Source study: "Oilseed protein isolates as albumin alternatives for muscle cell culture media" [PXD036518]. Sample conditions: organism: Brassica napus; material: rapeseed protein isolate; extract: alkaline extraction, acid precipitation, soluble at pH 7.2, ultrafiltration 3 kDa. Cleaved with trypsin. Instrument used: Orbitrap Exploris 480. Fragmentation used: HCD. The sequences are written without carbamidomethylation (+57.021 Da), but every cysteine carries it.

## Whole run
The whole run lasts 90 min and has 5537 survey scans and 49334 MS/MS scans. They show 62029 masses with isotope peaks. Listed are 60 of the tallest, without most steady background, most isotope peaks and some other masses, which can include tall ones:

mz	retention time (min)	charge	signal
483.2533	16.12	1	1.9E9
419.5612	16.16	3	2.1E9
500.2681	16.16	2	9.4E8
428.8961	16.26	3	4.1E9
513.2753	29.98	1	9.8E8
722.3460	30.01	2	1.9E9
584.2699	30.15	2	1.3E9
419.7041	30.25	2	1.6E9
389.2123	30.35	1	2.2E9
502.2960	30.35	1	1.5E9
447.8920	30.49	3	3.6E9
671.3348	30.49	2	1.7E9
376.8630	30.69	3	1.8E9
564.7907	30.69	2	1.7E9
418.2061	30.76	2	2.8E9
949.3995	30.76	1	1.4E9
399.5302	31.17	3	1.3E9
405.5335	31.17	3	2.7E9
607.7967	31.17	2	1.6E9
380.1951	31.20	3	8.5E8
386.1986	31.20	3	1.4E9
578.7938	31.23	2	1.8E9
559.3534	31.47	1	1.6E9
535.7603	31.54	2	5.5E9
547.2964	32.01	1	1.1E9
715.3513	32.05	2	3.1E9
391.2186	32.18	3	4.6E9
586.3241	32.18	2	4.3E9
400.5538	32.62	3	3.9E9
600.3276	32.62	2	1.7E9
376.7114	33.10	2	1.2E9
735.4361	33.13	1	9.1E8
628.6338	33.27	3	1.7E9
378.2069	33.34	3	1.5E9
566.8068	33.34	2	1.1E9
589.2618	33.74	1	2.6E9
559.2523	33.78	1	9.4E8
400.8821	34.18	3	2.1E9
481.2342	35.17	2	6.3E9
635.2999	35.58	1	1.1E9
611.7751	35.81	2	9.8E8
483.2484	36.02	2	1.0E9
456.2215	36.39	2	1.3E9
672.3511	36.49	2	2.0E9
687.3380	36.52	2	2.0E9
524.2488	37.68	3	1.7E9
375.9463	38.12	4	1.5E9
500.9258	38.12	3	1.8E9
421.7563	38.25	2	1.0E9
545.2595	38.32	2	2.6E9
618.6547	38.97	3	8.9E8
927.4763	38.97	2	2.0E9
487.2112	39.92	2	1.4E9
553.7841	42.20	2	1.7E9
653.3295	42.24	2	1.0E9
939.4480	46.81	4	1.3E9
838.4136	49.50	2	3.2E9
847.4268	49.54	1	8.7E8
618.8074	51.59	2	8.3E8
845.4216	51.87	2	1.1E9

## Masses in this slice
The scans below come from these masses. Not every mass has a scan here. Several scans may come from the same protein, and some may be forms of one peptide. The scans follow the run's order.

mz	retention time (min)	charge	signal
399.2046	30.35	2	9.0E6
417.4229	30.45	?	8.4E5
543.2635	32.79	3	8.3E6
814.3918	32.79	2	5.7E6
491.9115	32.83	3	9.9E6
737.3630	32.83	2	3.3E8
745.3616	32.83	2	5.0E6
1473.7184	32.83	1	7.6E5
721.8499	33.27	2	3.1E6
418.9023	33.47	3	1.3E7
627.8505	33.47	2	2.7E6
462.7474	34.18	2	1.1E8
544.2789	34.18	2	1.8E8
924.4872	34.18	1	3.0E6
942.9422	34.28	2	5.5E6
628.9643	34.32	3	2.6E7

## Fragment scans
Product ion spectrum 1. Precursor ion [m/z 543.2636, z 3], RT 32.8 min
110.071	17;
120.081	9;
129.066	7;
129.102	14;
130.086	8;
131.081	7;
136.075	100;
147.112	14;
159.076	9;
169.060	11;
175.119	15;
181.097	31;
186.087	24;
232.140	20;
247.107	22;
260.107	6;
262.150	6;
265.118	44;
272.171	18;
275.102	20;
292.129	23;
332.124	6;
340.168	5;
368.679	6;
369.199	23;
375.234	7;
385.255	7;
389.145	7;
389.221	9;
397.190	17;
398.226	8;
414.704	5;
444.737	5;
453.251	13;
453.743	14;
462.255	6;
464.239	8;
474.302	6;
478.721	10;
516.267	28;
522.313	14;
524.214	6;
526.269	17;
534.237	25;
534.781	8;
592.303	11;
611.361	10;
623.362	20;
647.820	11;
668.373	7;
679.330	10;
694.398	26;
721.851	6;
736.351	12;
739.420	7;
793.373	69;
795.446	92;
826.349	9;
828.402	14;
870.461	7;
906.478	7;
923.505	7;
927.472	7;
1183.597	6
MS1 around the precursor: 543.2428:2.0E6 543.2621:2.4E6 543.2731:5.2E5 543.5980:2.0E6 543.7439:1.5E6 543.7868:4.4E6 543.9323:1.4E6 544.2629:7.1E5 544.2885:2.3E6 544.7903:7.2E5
Shortlist: {"GQMQGQQMQHVISR": "probable"}
Explained peaks: y1 = 175.119, y2 = 262.150, y3 = 375.234, y4 = 474.302, y5 = 611.361, y6 = 739.420, y7 = 870.461, y10 = 1183.597, y10(2+) = 592.303, y12(2+) = 721.851, b2 = 186.087, y11-NH3(2+) = 647.820, b2-NH3 = 169.060, H immonium = 110.071

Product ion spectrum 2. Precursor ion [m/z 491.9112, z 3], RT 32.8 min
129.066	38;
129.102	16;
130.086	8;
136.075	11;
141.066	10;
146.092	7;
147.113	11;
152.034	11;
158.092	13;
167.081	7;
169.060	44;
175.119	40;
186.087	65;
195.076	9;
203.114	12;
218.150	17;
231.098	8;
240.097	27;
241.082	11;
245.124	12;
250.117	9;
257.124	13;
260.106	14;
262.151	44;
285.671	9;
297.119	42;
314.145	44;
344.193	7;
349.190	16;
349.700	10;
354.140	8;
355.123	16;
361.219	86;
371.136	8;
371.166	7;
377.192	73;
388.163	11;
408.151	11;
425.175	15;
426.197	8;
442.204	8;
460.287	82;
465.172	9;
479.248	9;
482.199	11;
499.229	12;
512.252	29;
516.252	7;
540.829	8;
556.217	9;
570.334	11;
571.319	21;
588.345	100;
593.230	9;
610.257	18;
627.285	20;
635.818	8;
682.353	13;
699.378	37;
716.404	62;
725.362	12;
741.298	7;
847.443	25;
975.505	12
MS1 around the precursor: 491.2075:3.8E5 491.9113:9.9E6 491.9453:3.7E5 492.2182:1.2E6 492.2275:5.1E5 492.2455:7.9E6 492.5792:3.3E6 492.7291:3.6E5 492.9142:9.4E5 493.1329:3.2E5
Shortlist: {"GQQGQQMQQVVSR": "confident"}
Explained peaks: y1 = 175.119, y2 = 262.151, y3 = 361.219, y4 = 460.287, y5 = 588.345, y6 = 716.404, y7 = 847.443, y8 = 975.505, b2 = 186.087, b3 = 314.145, b4 = 371.166, b5 = 499.229, b6 = 627.285, y2-NH3 = 245.124, y3-NH3 = 344.193, y5-H2O = 570.334, y5-NH3 = 571.319, y5-H2O(2+) = 285.671, y6-NH3 = 699.378, y6-H2O(2+) = 349.700, y8-H2O(2+) = 479.248, y11-H2O(2+) = 635.818, b2-NH3 = 169.060, b3-NH3 = 297.119, b4-NH3 = 354.140, b5-NH3 = 482.199, b6-NH3 = 610.257, b7-NH3 = 741.298, a2 = 158.092, internal QQ = 257.124, internal QM = 260.106, internal QQM = 388.163, internal QQGQ = 442.204

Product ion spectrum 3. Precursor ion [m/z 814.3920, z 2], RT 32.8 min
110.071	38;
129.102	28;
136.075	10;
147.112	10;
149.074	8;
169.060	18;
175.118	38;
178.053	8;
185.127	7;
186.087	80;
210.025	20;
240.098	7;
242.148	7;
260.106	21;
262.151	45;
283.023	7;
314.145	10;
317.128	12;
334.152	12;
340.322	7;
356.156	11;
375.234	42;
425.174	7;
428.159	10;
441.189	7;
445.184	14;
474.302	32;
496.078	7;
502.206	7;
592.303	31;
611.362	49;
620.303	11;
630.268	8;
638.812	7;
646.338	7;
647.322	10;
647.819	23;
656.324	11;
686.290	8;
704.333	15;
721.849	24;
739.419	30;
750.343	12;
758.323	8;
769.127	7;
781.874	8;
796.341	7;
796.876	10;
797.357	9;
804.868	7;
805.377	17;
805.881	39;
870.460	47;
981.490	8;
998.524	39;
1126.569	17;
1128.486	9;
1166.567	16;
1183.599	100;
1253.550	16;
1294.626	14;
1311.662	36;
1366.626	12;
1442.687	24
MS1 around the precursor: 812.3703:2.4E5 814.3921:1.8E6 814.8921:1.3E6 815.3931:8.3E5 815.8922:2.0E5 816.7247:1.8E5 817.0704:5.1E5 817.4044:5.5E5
Same neutral mass as scan 1, in a different charge state and at about the same time. Recurring here: that scan's y3, y4, y5, y6, y7, y10, y10(2+) and y12(2+).
Shortlist: {"GQMQGQQMQHVISR": "confident"}
Explained peaks: y1 = 175.118, y2 = 262.151, y3 = 375.234, y4 = 474.302, y5 = 611.362, y6 = 739.419, y7 = 870.460, y8 = 998.524, y9 = 1126.569, y10 = 1183.599, y10(2+) = 592.303, y11 = 1311.662, y11(2+) = 656.324, y12 = 1442.687, y12(2+) = 721.849, b2 = 186.087, b3 = 317.128, b4 = 445.184, b5 = 502.206, b6 = 630.268, b7 = 758.323, b11 = 1253.550, b12 = 1366.626, y8-NH3 = 981.490, y10-NH3 = 1166.567, y11-NH3 = 1294.626, y11-H2O(2+) = 647.322, y11-NH3(2+) = 647.819, b2-NH3 = 169.060, b4-NH3 = 428.159, precursor-H2O(2+) = 805.377, precursor-NH3(2+) = 805.881, internal QM = 260.106, internal QGQ = 314.145, H immonium = 110.071

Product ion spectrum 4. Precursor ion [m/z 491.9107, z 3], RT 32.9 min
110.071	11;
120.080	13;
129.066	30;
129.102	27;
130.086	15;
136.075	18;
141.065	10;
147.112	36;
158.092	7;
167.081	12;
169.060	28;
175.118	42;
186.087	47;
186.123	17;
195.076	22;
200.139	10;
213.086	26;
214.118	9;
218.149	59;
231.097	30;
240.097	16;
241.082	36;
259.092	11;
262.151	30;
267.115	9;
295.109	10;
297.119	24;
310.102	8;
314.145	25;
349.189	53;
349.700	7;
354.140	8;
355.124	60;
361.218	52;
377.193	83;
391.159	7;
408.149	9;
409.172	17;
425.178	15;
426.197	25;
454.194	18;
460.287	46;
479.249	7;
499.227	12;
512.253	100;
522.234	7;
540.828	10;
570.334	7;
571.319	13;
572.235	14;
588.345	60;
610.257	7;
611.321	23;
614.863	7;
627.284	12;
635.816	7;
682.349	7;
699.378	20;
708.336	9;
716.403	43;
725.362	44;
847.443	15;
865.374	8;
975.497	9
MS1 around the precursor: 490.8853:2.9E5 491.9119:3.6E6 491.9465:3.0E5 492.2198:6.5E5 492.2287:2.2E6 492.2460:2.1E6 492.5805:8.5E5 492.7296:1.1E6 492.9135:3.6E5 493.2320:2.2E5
Same precursor as scan 2 and at about the same time. The peaks in common include that scan's y1, y2, y3, y4, y5, y6, y7 and y8.
Shortlist: {"GQQGQQMQQVVSR": "confident"}
Explained peaks: y1 = 175.118, y2 = 262.151, y3 = 361.218, y4 = 460.287, y5 = 588.345, y6 = 716.403, y7 = 847.443, y8 = 975.497, b2 = 186.087, b3 = 314.145, b5 = 499.227, b6 = 627.284, y5-H2O = 570.334, y5-NH3 = 571.319, y6-NH3 = 699.378, y6-H2O(2+) = 349.700, y8-H2O(2+) = 479.249, y11-H2O(2+) = 635.816, b2-NH3 = 169.060, b3-NH3 = 297.119, b4-NH3 = 354.140, b6-NH3 = 610.257, a2 = 158.092

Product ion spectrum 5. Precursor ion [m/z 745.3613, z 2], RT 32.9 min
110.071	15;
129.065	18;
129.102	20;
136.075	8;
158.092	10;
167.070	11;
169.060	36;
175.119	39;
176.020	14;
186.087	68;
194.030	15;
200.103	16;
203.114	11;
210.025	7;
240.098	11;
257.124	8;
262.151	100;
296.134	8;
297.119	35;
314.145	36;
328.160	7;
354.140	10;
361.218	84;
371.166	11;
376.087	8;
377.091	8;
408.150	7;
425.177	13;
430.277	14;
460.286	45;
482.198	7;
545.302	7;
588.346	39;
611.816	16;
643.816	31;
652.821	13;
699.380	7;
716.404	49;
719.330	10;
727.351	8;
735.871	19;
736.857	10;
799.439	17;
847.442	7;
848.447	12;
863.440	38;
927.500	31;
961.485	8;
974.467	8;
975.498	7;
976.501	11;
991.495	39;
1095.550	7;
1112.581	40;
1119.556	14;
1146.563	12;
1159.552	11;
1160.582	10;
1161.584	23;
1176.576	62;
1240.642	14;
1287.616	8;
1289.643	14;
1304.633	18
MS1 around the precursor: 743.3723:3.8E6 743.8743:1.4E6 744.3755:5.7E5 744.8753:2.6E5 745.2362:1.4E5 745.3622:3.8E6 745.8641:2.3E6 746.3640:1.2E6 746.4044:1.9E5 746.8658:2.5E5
Compared with scan 2, this peptide measures about 16.00 Da heavier. Shared peaks include scan 2's b3, b4, y1, y2, y3, y4, y5 and y6. Shifted by that mass: that scan's y7 to 863.440, y8 to 991.495.
Shortlist: {"GQQGQQM[Oxidation]QQVVSR": "confident"}
Explained peaks: y1 = 175.119, y2 = 262.151, y3 = 361.218, y4 = 460.286, y5 = 588.346, y6 = 716.404, y7 = 863.440, y8 = 991.495, y9 = 1119.556, y10 = 1176.576, y11 = 1304.633, y11(2+) = 652.821, b2 = 186.087, b3 = 314.145, b4 = 371.166, y6-NH3 = 699.380, y7-CH4SO = 799.439, y8-CH4SO = 927.500, y8-NH3 = 974.467, y10-CH4SO = 1112.581, y10-NH3 = 1159.552, y11-CH4SO = 1240.642, y11-NH3 = 1287.616, y11-H2O(2+) = 643.816, b2-NH3 = 169.060, b3-H2O = 296.134, b3-NH3 = 297.119, b4-NH3 = 354.140, b5-NH3 = 482.198, a2 = 158.092, internal QQ = 257.124

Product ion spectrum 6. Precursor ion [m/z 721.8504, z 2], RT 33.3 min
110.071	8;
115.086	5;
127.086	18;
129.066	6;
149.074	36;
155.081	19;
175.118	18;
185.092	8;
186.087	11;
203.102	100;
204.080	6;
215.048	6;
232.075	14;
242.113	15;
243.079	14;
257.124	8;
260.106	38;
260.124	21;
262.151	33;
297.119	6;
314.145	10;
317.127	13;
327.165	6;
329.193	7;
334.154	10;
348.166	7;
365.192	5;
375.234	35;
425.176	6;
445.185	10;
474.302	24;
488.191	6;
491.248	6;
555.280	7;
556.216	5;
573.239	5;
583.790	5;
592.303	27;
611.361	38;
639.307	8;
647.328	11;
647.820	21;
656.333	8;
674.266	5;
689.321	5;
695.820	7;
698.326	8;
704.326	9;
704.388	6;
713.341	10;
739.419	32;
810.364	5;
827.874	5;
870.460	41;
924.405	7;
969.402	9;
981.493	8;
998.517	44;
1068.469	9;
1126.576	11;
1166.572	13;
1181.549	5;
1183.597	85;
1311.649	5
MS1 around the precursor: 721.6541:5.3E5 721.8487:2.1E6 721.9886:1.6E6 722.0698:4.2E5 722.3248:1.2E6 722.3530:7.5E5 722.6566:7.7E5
Compared with scan 1, the neutral mass is about 185.08 Da lighter. Shared peaks include that scan's y2, y3, y4, y5, y6, y7, y10 and y10(2+).
Shortlist: {"MQGQQMQHVISR": "confident"}
Explained peaks: y1 = 175.118, y2 = 262.151, y3 = 375.234, y4 = 474.302, y5 = 611.361, y6 = 739.419, y7 = 870.460, y8 = 998.517, y9 = 1126.576, y10 = 1183.597, y10(2+) = 592.303, y11 = 1311.649, y11(2+) = 656.333, b2 = 260.106, b3 = 317.127, b4 = 445.185, b5 = 573.239, b8 = 969.402, b9 = 1068.469, b10 = 1181.549, y8-NH3 = 981.493, y8-NH3(2+) = 491.248, y9-NH3(2+) = 555.280, y10-NH3 = 1166.572, y10-NH3(2+) = 583.790, y11-H2O(2+) = 647.328, y11-NH3(2+) = 647.820, b2-NH3 = 243.079, b5-NH3 = 556.216, precursor-NH3(2+) = 713.341, internal QG = 186.087, internal QQ = 257.124, internal QGQ = 314.145, internal QHV = 365.192, H immonium = 110.071

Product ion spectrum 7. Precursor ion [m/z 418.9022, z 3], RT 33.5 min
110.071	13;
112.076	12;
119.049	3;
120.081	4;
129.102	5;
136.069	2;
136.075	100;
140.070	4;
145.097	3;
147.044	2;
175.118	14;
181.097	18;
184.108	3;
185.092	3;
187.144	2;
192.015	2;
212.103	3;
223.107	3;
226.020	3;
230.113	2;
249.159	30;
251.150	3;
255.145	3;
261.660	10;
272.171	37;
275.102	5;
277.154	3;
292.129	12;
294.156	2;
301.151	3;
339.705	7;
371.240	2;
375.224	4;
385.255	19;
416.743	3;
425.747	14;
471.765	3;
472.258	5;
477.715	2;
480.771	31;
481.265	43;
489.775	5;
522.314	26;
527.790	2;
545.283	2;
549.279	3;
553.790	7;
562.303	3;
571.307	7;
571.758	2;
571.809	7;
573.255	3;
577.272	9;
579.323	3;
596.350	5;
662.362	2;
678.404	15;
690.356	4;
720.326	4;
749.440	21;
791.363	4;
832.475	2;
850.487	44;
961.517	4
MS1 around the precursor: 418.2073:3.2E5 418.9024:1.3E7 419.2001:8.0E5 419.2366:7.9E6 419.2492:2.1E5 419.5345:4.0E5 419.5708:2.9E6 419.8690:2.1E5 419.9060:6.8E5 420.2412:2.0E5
Shortlist: {"IYQTAK[Formyl]HLPR": "probable"}
Explained peaks: y1 = 175.118, y2 = 272.171, y3 = 385.255, y4 = 522.314, y4(2+) = 261.660, y5 = 678.404, y5(2+) = 339.705, y6 = 749.440, y6(2+) = 375.224, y7 = 850.487, y7(2+) = 425.747, y8(2+) = 489.775, y9(2+) = 571.307, b2 = 277.154, y2-NH3 = 255.145, y7-H2O = 832.475, y7-H2O(2+) = 416.743, y8-NH3 = 961.517, y8-H2O(2+) = 480.771, y8-NH3(2+) = 481.265, y9-H2O(2+) = 562.303, a2 = 249.159, internal QT-H2O = 212.103, internal QT = 230.113, internal HL = 251.150, internal YQ = 292.129, internal K[Formyl]H = 294.156, internal QTA = 301.151, H immonium = 110.071, Y immonium = 136.075, y9(2+) M+1 = 571.809

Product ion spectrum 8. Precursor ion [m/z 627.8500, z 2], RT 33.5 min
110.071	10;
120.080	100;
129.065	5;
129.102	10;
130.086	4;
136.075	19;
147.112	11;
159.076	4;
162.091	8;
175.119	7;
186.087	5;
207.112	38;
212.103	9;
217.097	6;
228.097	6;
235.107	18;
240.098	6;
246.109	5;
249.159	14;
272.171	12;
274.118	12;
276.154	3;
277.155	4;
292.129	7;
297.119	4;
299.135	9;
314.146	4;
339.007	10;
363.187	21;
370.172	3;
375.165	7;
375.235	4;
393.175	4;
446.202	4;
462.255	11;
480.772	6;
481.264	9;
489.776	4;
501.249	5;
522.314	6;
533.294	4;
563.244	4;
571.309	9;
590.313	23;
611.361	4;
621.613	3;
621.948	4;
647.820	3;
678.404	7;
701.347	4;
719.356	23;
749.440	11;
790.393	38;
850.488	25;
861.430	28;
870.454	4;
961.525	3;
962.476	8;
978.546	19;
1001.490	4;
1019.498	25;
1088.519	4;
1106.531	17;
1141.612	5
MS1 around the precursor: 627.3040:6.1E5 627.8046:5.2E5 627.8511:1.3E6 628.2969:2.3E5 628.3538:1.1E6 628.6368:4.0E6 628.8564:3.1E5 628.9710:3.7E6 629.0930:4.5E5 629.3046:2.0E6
The same neutral mass as scan 7, in a different charge state and at about the same time. The peaks in common include that scan's y1, y2, y4, y5, y6, y7, y8(2+) and y9(2+).
Shortlist: {"IYQTAK[Formyl]HLPR": "probable"}
Explained peaks: y1 = 175.119, y2 = 272.171, y4 = 522.314, y5 = 678.404, y6 = 749.440, y7 = 850.488, y8 = 978.546, y8(2+) = 489.776, y9 = 1141.612, y9(2+) = 571.309, b2 = 277.155, y8-NH3 = 961.525, y8-H2O(2+) = 480.772, y8-NH3(2+) = 481.264, a2 = 249.159, internal YQT-H2O = 375.165, internal YQT = 393.175, H immonium = 110.071, Y immonium = 136.075

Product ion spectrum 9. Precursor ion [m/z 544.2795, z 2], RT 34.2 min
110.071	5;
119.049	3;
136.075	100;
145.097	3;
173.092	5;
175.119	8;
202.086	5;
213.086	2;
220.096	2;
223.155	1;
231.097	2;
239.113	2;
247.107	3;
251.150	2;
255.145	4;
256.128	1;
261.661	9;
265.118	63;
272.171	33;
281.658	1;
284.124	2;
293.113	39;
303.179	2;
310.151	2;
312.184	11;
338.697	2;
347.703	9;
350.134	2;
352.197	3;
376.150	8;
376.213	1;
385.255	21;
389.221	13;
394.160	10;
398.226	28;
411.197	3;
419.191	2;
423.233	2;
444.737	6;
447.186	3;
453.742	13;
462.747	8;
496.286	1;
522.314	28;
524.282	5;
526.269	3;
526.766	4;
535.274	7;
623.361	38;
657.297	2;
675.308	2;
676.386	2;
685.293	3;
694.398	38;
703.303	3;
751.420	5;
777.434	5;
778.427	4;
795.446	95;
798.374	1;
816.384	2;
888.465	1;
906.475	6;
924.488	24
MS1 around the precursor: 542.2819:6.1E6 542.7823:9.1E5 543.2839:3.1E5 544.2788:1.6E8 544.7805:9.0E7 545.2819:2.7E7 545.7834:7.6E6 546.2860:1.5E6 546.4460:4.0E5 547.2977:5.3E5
Shortlist: {"YETATHLPR": "confident"}
Explained peaks: y1 = 175.119, y2 = 272.171, y3 = 385.255, y4 = 522.314, y4(2+) = 261.661, y5 = 623.361, y5(2+) = 312.184, y6 = 694.398, y6(2+) = 347.703, y7 = 795.446, y7(2+) = 398.226, y8 = 924.488, y8(2+) = 462.747, b2 = 293.113, b3 = 394.160, b6 = 703.303, b7 = 816.384, y2-NH3 = 255.145, y5-H2O(2+) = 303.179, y6-H2O = 676.386, y6-H2O(2+) = 338.697, y7-H2O = 777.434, y7-NH3 = 778.427, y7-H2O(2+) = 389.221, y8-H2O = 906.475, y8-H2O(2+) = 453.742, b3-H2O = 376.150, b4-H2O = 447.186, b6-H2O = 685.293, b7-H2O = 798.374, a2 = 265.118, a6 = 675.308, precursor-H2O(2+) = 535.274, internal TA-CO = 145.097, internal TA = 173.092, internal ET-H2O = 213.086, internal HL-CO = 223.155, internal ET = 231.097, internal TH = 239.113, internal HL = 251.150, internal ATH = 310.151, internal THL = 352.197, internal TATH = 411.197, internal ATHL = 423.233, H immonium = 110.071, Y immonium = 136.075

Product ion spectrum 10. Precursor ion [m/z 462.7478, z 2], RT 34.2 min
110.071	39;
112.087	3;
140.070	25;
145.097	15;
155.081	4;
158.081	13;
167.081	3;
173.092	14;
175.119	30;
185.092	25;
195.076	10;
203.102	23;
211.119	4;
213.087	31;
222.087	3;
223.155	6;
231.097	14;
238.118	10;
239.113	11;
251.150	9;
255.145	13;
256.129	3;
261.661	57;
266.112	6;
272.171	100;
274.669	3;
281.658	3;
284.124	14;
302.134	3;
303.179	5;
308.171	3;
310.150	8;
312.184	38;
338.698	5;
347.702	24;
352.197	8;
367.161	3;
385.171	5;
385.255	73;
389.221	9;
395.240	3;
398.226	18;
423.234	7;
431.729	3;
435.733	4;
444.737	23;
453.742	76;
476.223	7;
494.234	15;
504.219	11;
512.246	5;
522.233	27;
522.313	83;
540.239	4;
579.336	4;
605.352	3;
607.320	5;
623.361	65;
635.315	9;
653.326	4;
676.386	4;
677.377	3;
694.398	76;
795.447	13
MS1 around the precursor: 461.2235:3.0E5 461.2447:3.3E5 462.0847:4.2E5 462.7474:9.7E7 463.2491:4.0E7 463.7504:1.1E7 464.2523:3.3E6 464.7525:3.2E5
Compared with scan 9, the neutral mass is about 163.06 Da lighter. The two peak together, so the shorter may have broken off the longer in the ion source. The peaks in common include scan 9's y4, y4(2+), y5, y5(2+), y6, y6(2+), y7 and y7(2+). Moved by the same mass: that scan's b3 to 231.097 (b2 here), b6 to 540.239 (b5 here), b7 to 653.326 (b6 here).
Shortlist: {"ETATHLPR": "confident"}
Explained peaks: y1 = 175.119, y2 = 272.171, y3 = 385.255, y4 = 522.313, y4(2+) = 261.661, y5 = 623.361, y5(2+) = 312.184, y6 = 694.398, y6(2+) = 347.702, y7 = 795.447, y7(2+) = 398.226, b2 = 231.097, b3 = 302.134, b5 = 540.239, b6 = 653.326, y2-NH3 = 255.145, y5-H2O = 605.352, y5-H2O(2+) = 303.179, y6-H2O = 676.386, y6-NH3 = 677.377, y6-H2O(2+) = 338.698, y7-H2O(2+) = 389.221, b2-H2O = 213.087, b3-H2O = 284.124, b4-H2O = 385.171, b5-H2O = 522.233, b6-H2O = 635.315, a2 = 203.102, a5 = 512.246, precursor-H2O(2+) = 453.742, internal TA-CO = 145.097, internal TA-H2O = 155.081, internal TA = 173.092, internal TH-CO = 211.119, internal HL-CO = 223.155, internal TH = 239.113, internal HL = 251.150, internal ATH = 310.150, internal THL = 352.197, internal ATHL = 423.234, H immonium = 110.071, R-NH3 immonium = 112.087

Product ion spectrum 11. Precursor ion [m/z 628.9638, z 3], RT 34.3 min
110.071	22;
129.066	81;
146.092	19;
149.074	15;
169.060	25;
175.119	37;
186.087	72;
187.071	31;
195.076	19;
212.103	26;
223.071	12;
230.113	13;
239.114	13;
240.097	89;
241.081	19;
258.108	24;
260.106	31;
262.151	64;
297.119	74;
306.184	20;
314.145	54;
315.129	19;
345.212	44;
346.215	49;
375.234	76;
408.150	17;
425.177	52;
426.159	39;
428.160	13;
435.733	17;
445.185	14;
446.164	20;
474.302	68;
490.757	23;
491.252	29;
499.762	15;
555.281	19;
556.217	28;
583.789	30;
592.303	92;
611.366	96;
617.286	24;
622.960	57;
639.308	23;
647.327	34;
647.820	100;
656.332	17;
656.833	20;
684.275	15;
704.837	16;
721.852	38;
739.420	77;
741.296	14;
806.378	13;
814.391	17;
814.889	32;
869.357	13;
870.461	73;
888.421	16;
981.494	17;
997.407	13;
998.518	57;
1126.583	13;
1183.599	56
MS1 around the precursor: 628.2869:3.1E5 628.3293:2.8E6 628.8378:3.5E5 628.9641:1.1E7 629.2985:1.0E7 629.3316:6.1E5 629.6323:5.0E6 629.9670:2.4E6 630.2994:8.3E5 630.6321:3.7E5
Compared with scan 3, the neutral mass is about 257.10 Da heavier. Shared peaks include scan 3's y6, y7, y8, y9, y10, y10(2+), y11(2+) and y12(2+).
Shortlist: {"QQ[Deamidated]GQMQGQQMQHVISR": "likely", "Q[Deamidated]QGQMQGQQMQHVISR": "unlikely"}
The doubt is over which residue is modified.
Explained peaks under the best match: y1 = 175.119, y2 = 262.151, y3 = 375.234, y4 = 474.302, y5 = 611.366, y5(2+) = 306.184, y6 = 739.420, y7 = 870.461, y7(2+) = 435.733, y8 = 998.518, y8(2+) = 499.762, y9 = 1126.583, y10 = 1183.599, y10(2+) = 592.303, y11(2+) = 656.332, y12(2+) = 721.852, y14(2+) = 814.391, b2 = 258.108, b3 = 315.129, y8-NH3 = 981.494, y8-H2O(2+) = 490.757, y8-NH3(2+) = 491.252, y9-NH3(2+) = 555.281, y10-NH3(2+) = 583.789, y11-H2O(2+) = 647.327, y11-NH3(2+) = 647.820, b2-H2O = 240.097, b2-NH3 = 241.081, b3-H2O = 297.119, b4-H2O = 425.177, b4-NH3 = 426.159, b5-H2O = 556.217, b6-H2O = 684.275, b7-H2O = 741.296, b8-H2O = 869.357, b9-H2O = 997.407, a2 = 230.113, precursor-H2O(3+) = 622.960, internal GQ = 186.087, internal Q[Deamidated]G = 187.071, internal QM = 260.106, internal QGQ = 314.145, internal GQMQ = 445.185, H immonium = 110.071, y11(2+) M+1 = 656.833, y14(2+) M+1 = 814.889

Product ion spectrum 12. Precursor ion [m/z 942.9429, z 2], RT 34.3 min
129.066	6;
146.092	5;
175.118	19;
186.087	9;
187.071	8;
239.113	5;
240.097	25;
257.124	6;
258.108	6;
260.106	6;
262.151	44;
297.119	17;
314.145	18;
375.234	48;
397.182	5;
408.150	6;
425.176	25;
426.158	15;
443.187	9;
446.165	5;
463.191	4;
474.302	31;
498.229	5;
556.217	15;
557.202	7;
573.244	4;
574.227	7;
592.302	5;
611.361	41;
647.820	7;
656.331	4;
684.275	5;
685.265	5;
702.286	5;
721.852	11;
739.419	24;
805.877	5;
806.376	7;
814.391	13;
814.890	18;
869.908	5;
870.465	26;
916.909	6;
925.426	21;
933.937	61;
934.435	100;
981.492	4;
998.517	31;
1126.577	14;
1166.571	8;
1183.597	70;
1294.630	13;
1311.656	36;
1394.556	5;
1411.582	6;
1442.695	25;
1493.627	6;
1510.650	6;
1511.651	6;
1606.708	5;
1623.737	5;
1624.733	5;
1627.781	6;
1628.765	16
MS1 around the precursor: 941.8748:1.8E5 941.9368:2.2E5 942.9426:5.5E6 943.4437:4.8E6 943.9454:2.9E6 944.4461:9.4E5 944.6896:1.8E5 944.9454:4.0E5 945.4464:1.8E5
Compared with scan 3, this peptide measures about 257.10 Da heavier. The peaks in common include scan 3's y8, y9, y10, y10(2+), y11, y11(2+), y12 and y12(2+). Moved by the same mass: that scan's b2 to 443.187 (b4 here), b3 to 574.227 (b5 here), b4 to 702.286 (b6 here), b11 to 1510.650 (b13 here), b12 to 1623.737 (b14 here).
Shortlist: {"QQGQ[Deamidated]MQGQQMQHVISR": "confident"}
Explained peaks: y1 = 175.118, y2 = 262.151, y3 = 375.234, y4 = 474.302, y5 = 611.361, y6 = 739.419, y7 = 870.465, y8 = 998.517, y9 = 1126.577, y10 = 1183.597, y10(2+) = 592.302, y11 = 1311.656, y11(2+) = 656.331, y12 = 1442.695, y12(2+) = 721.852, y14 = 1628.765, y14(2+) = 814.890, b2 = 257.124, b3 = 314.145, b4 = 443.187, b5 = 574.227, b6 = 702.286, b12 = 1411.582, b13 = 1510.650, b14 = 1623.737, y8-NH3 = 981.492, y10-NH3 = 1166.571, y11-NH3 = 1294.630, y11-NH3(2+) = 647.820, y14-H2O(2+) = 805.877, y14-NH3(2+) = 806.376, y15-H2O(2+) = 869.908, b2-H2O = 239.113, b2-NH3 = 240.097, b3-NH3 = 297.119, b4-H2O = 425.176, b4-NH3 = 426.158, b5-H2O = 556.217, b5-NH3 = 557.202, b6-H2O = 684.275, b6-NH3 = 685.265, b12-NH3 = 1394.556, b13-NH3 = 1493.627, b14-NH3 = 1606.708, precursor-H2O(2+) = 933.937, precursor-NH3(2+) = 934.435, internal QG = 186.087, internal GQ[Deamidated] = 187.071, internal MQ = 260.106, b13 M+1 = 1511.651, b14 M+1 = 1624.733

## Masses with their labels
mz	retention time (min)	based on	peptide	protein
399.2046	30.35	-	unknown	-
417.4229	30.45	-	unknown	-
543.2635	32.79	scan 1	GQMQGQQMQHVISR	a variant or close relative of NAP1
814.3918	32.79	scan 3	GQMQGQQMQHVISR	a variant or close relative of NAP1
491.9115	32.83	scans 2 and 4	GQQGQQMQQVVSR	a variant or close relative of NAP1
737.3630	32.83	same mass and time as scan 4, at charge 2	GQQGQQMQQVVSR	a variant or close relative of NAP1
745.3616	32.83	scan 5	GQQGQQM[Oxidation]QQVVSR	a variant or close relative of NAP1
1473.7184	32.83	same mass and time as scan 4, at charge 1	GQQGQQMQQVVSR	a variant or close relative of NAP1
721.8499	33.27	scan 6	MQGQQMQHVISR	a variant or close relative of NAP1
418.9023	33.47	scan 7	IYQTAK[Formyl]HLPR	a variant or close relative of NAP1
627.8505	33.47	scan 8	IYQTAK[Formyl]HLPR	a variant or close relative of NAP1
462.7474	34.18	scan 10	ETATHLPR	a variant or close relative of NAP1
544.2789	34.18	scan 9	YETATHLPR	a variant or close relative of NAP1
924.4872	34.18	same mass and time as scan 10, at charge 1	ETATHLPR	a variant or close relative of NAP1
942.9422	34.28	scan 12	QQGQ[Deamidated]MQGQQMQHVISR	a variant or close relative of NAP1
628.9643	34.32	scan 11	QQ[Deamidated]GQMQGQQMQHVISR (site uncertain)	a variant or close relative of NAP1

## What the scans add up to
- Scans 1, 2, 3, 4, 5, 6, 7, 8, 9, 10, 11 and 12: 7 peptides of Napin (NAP1, P17333) or of its close relatives.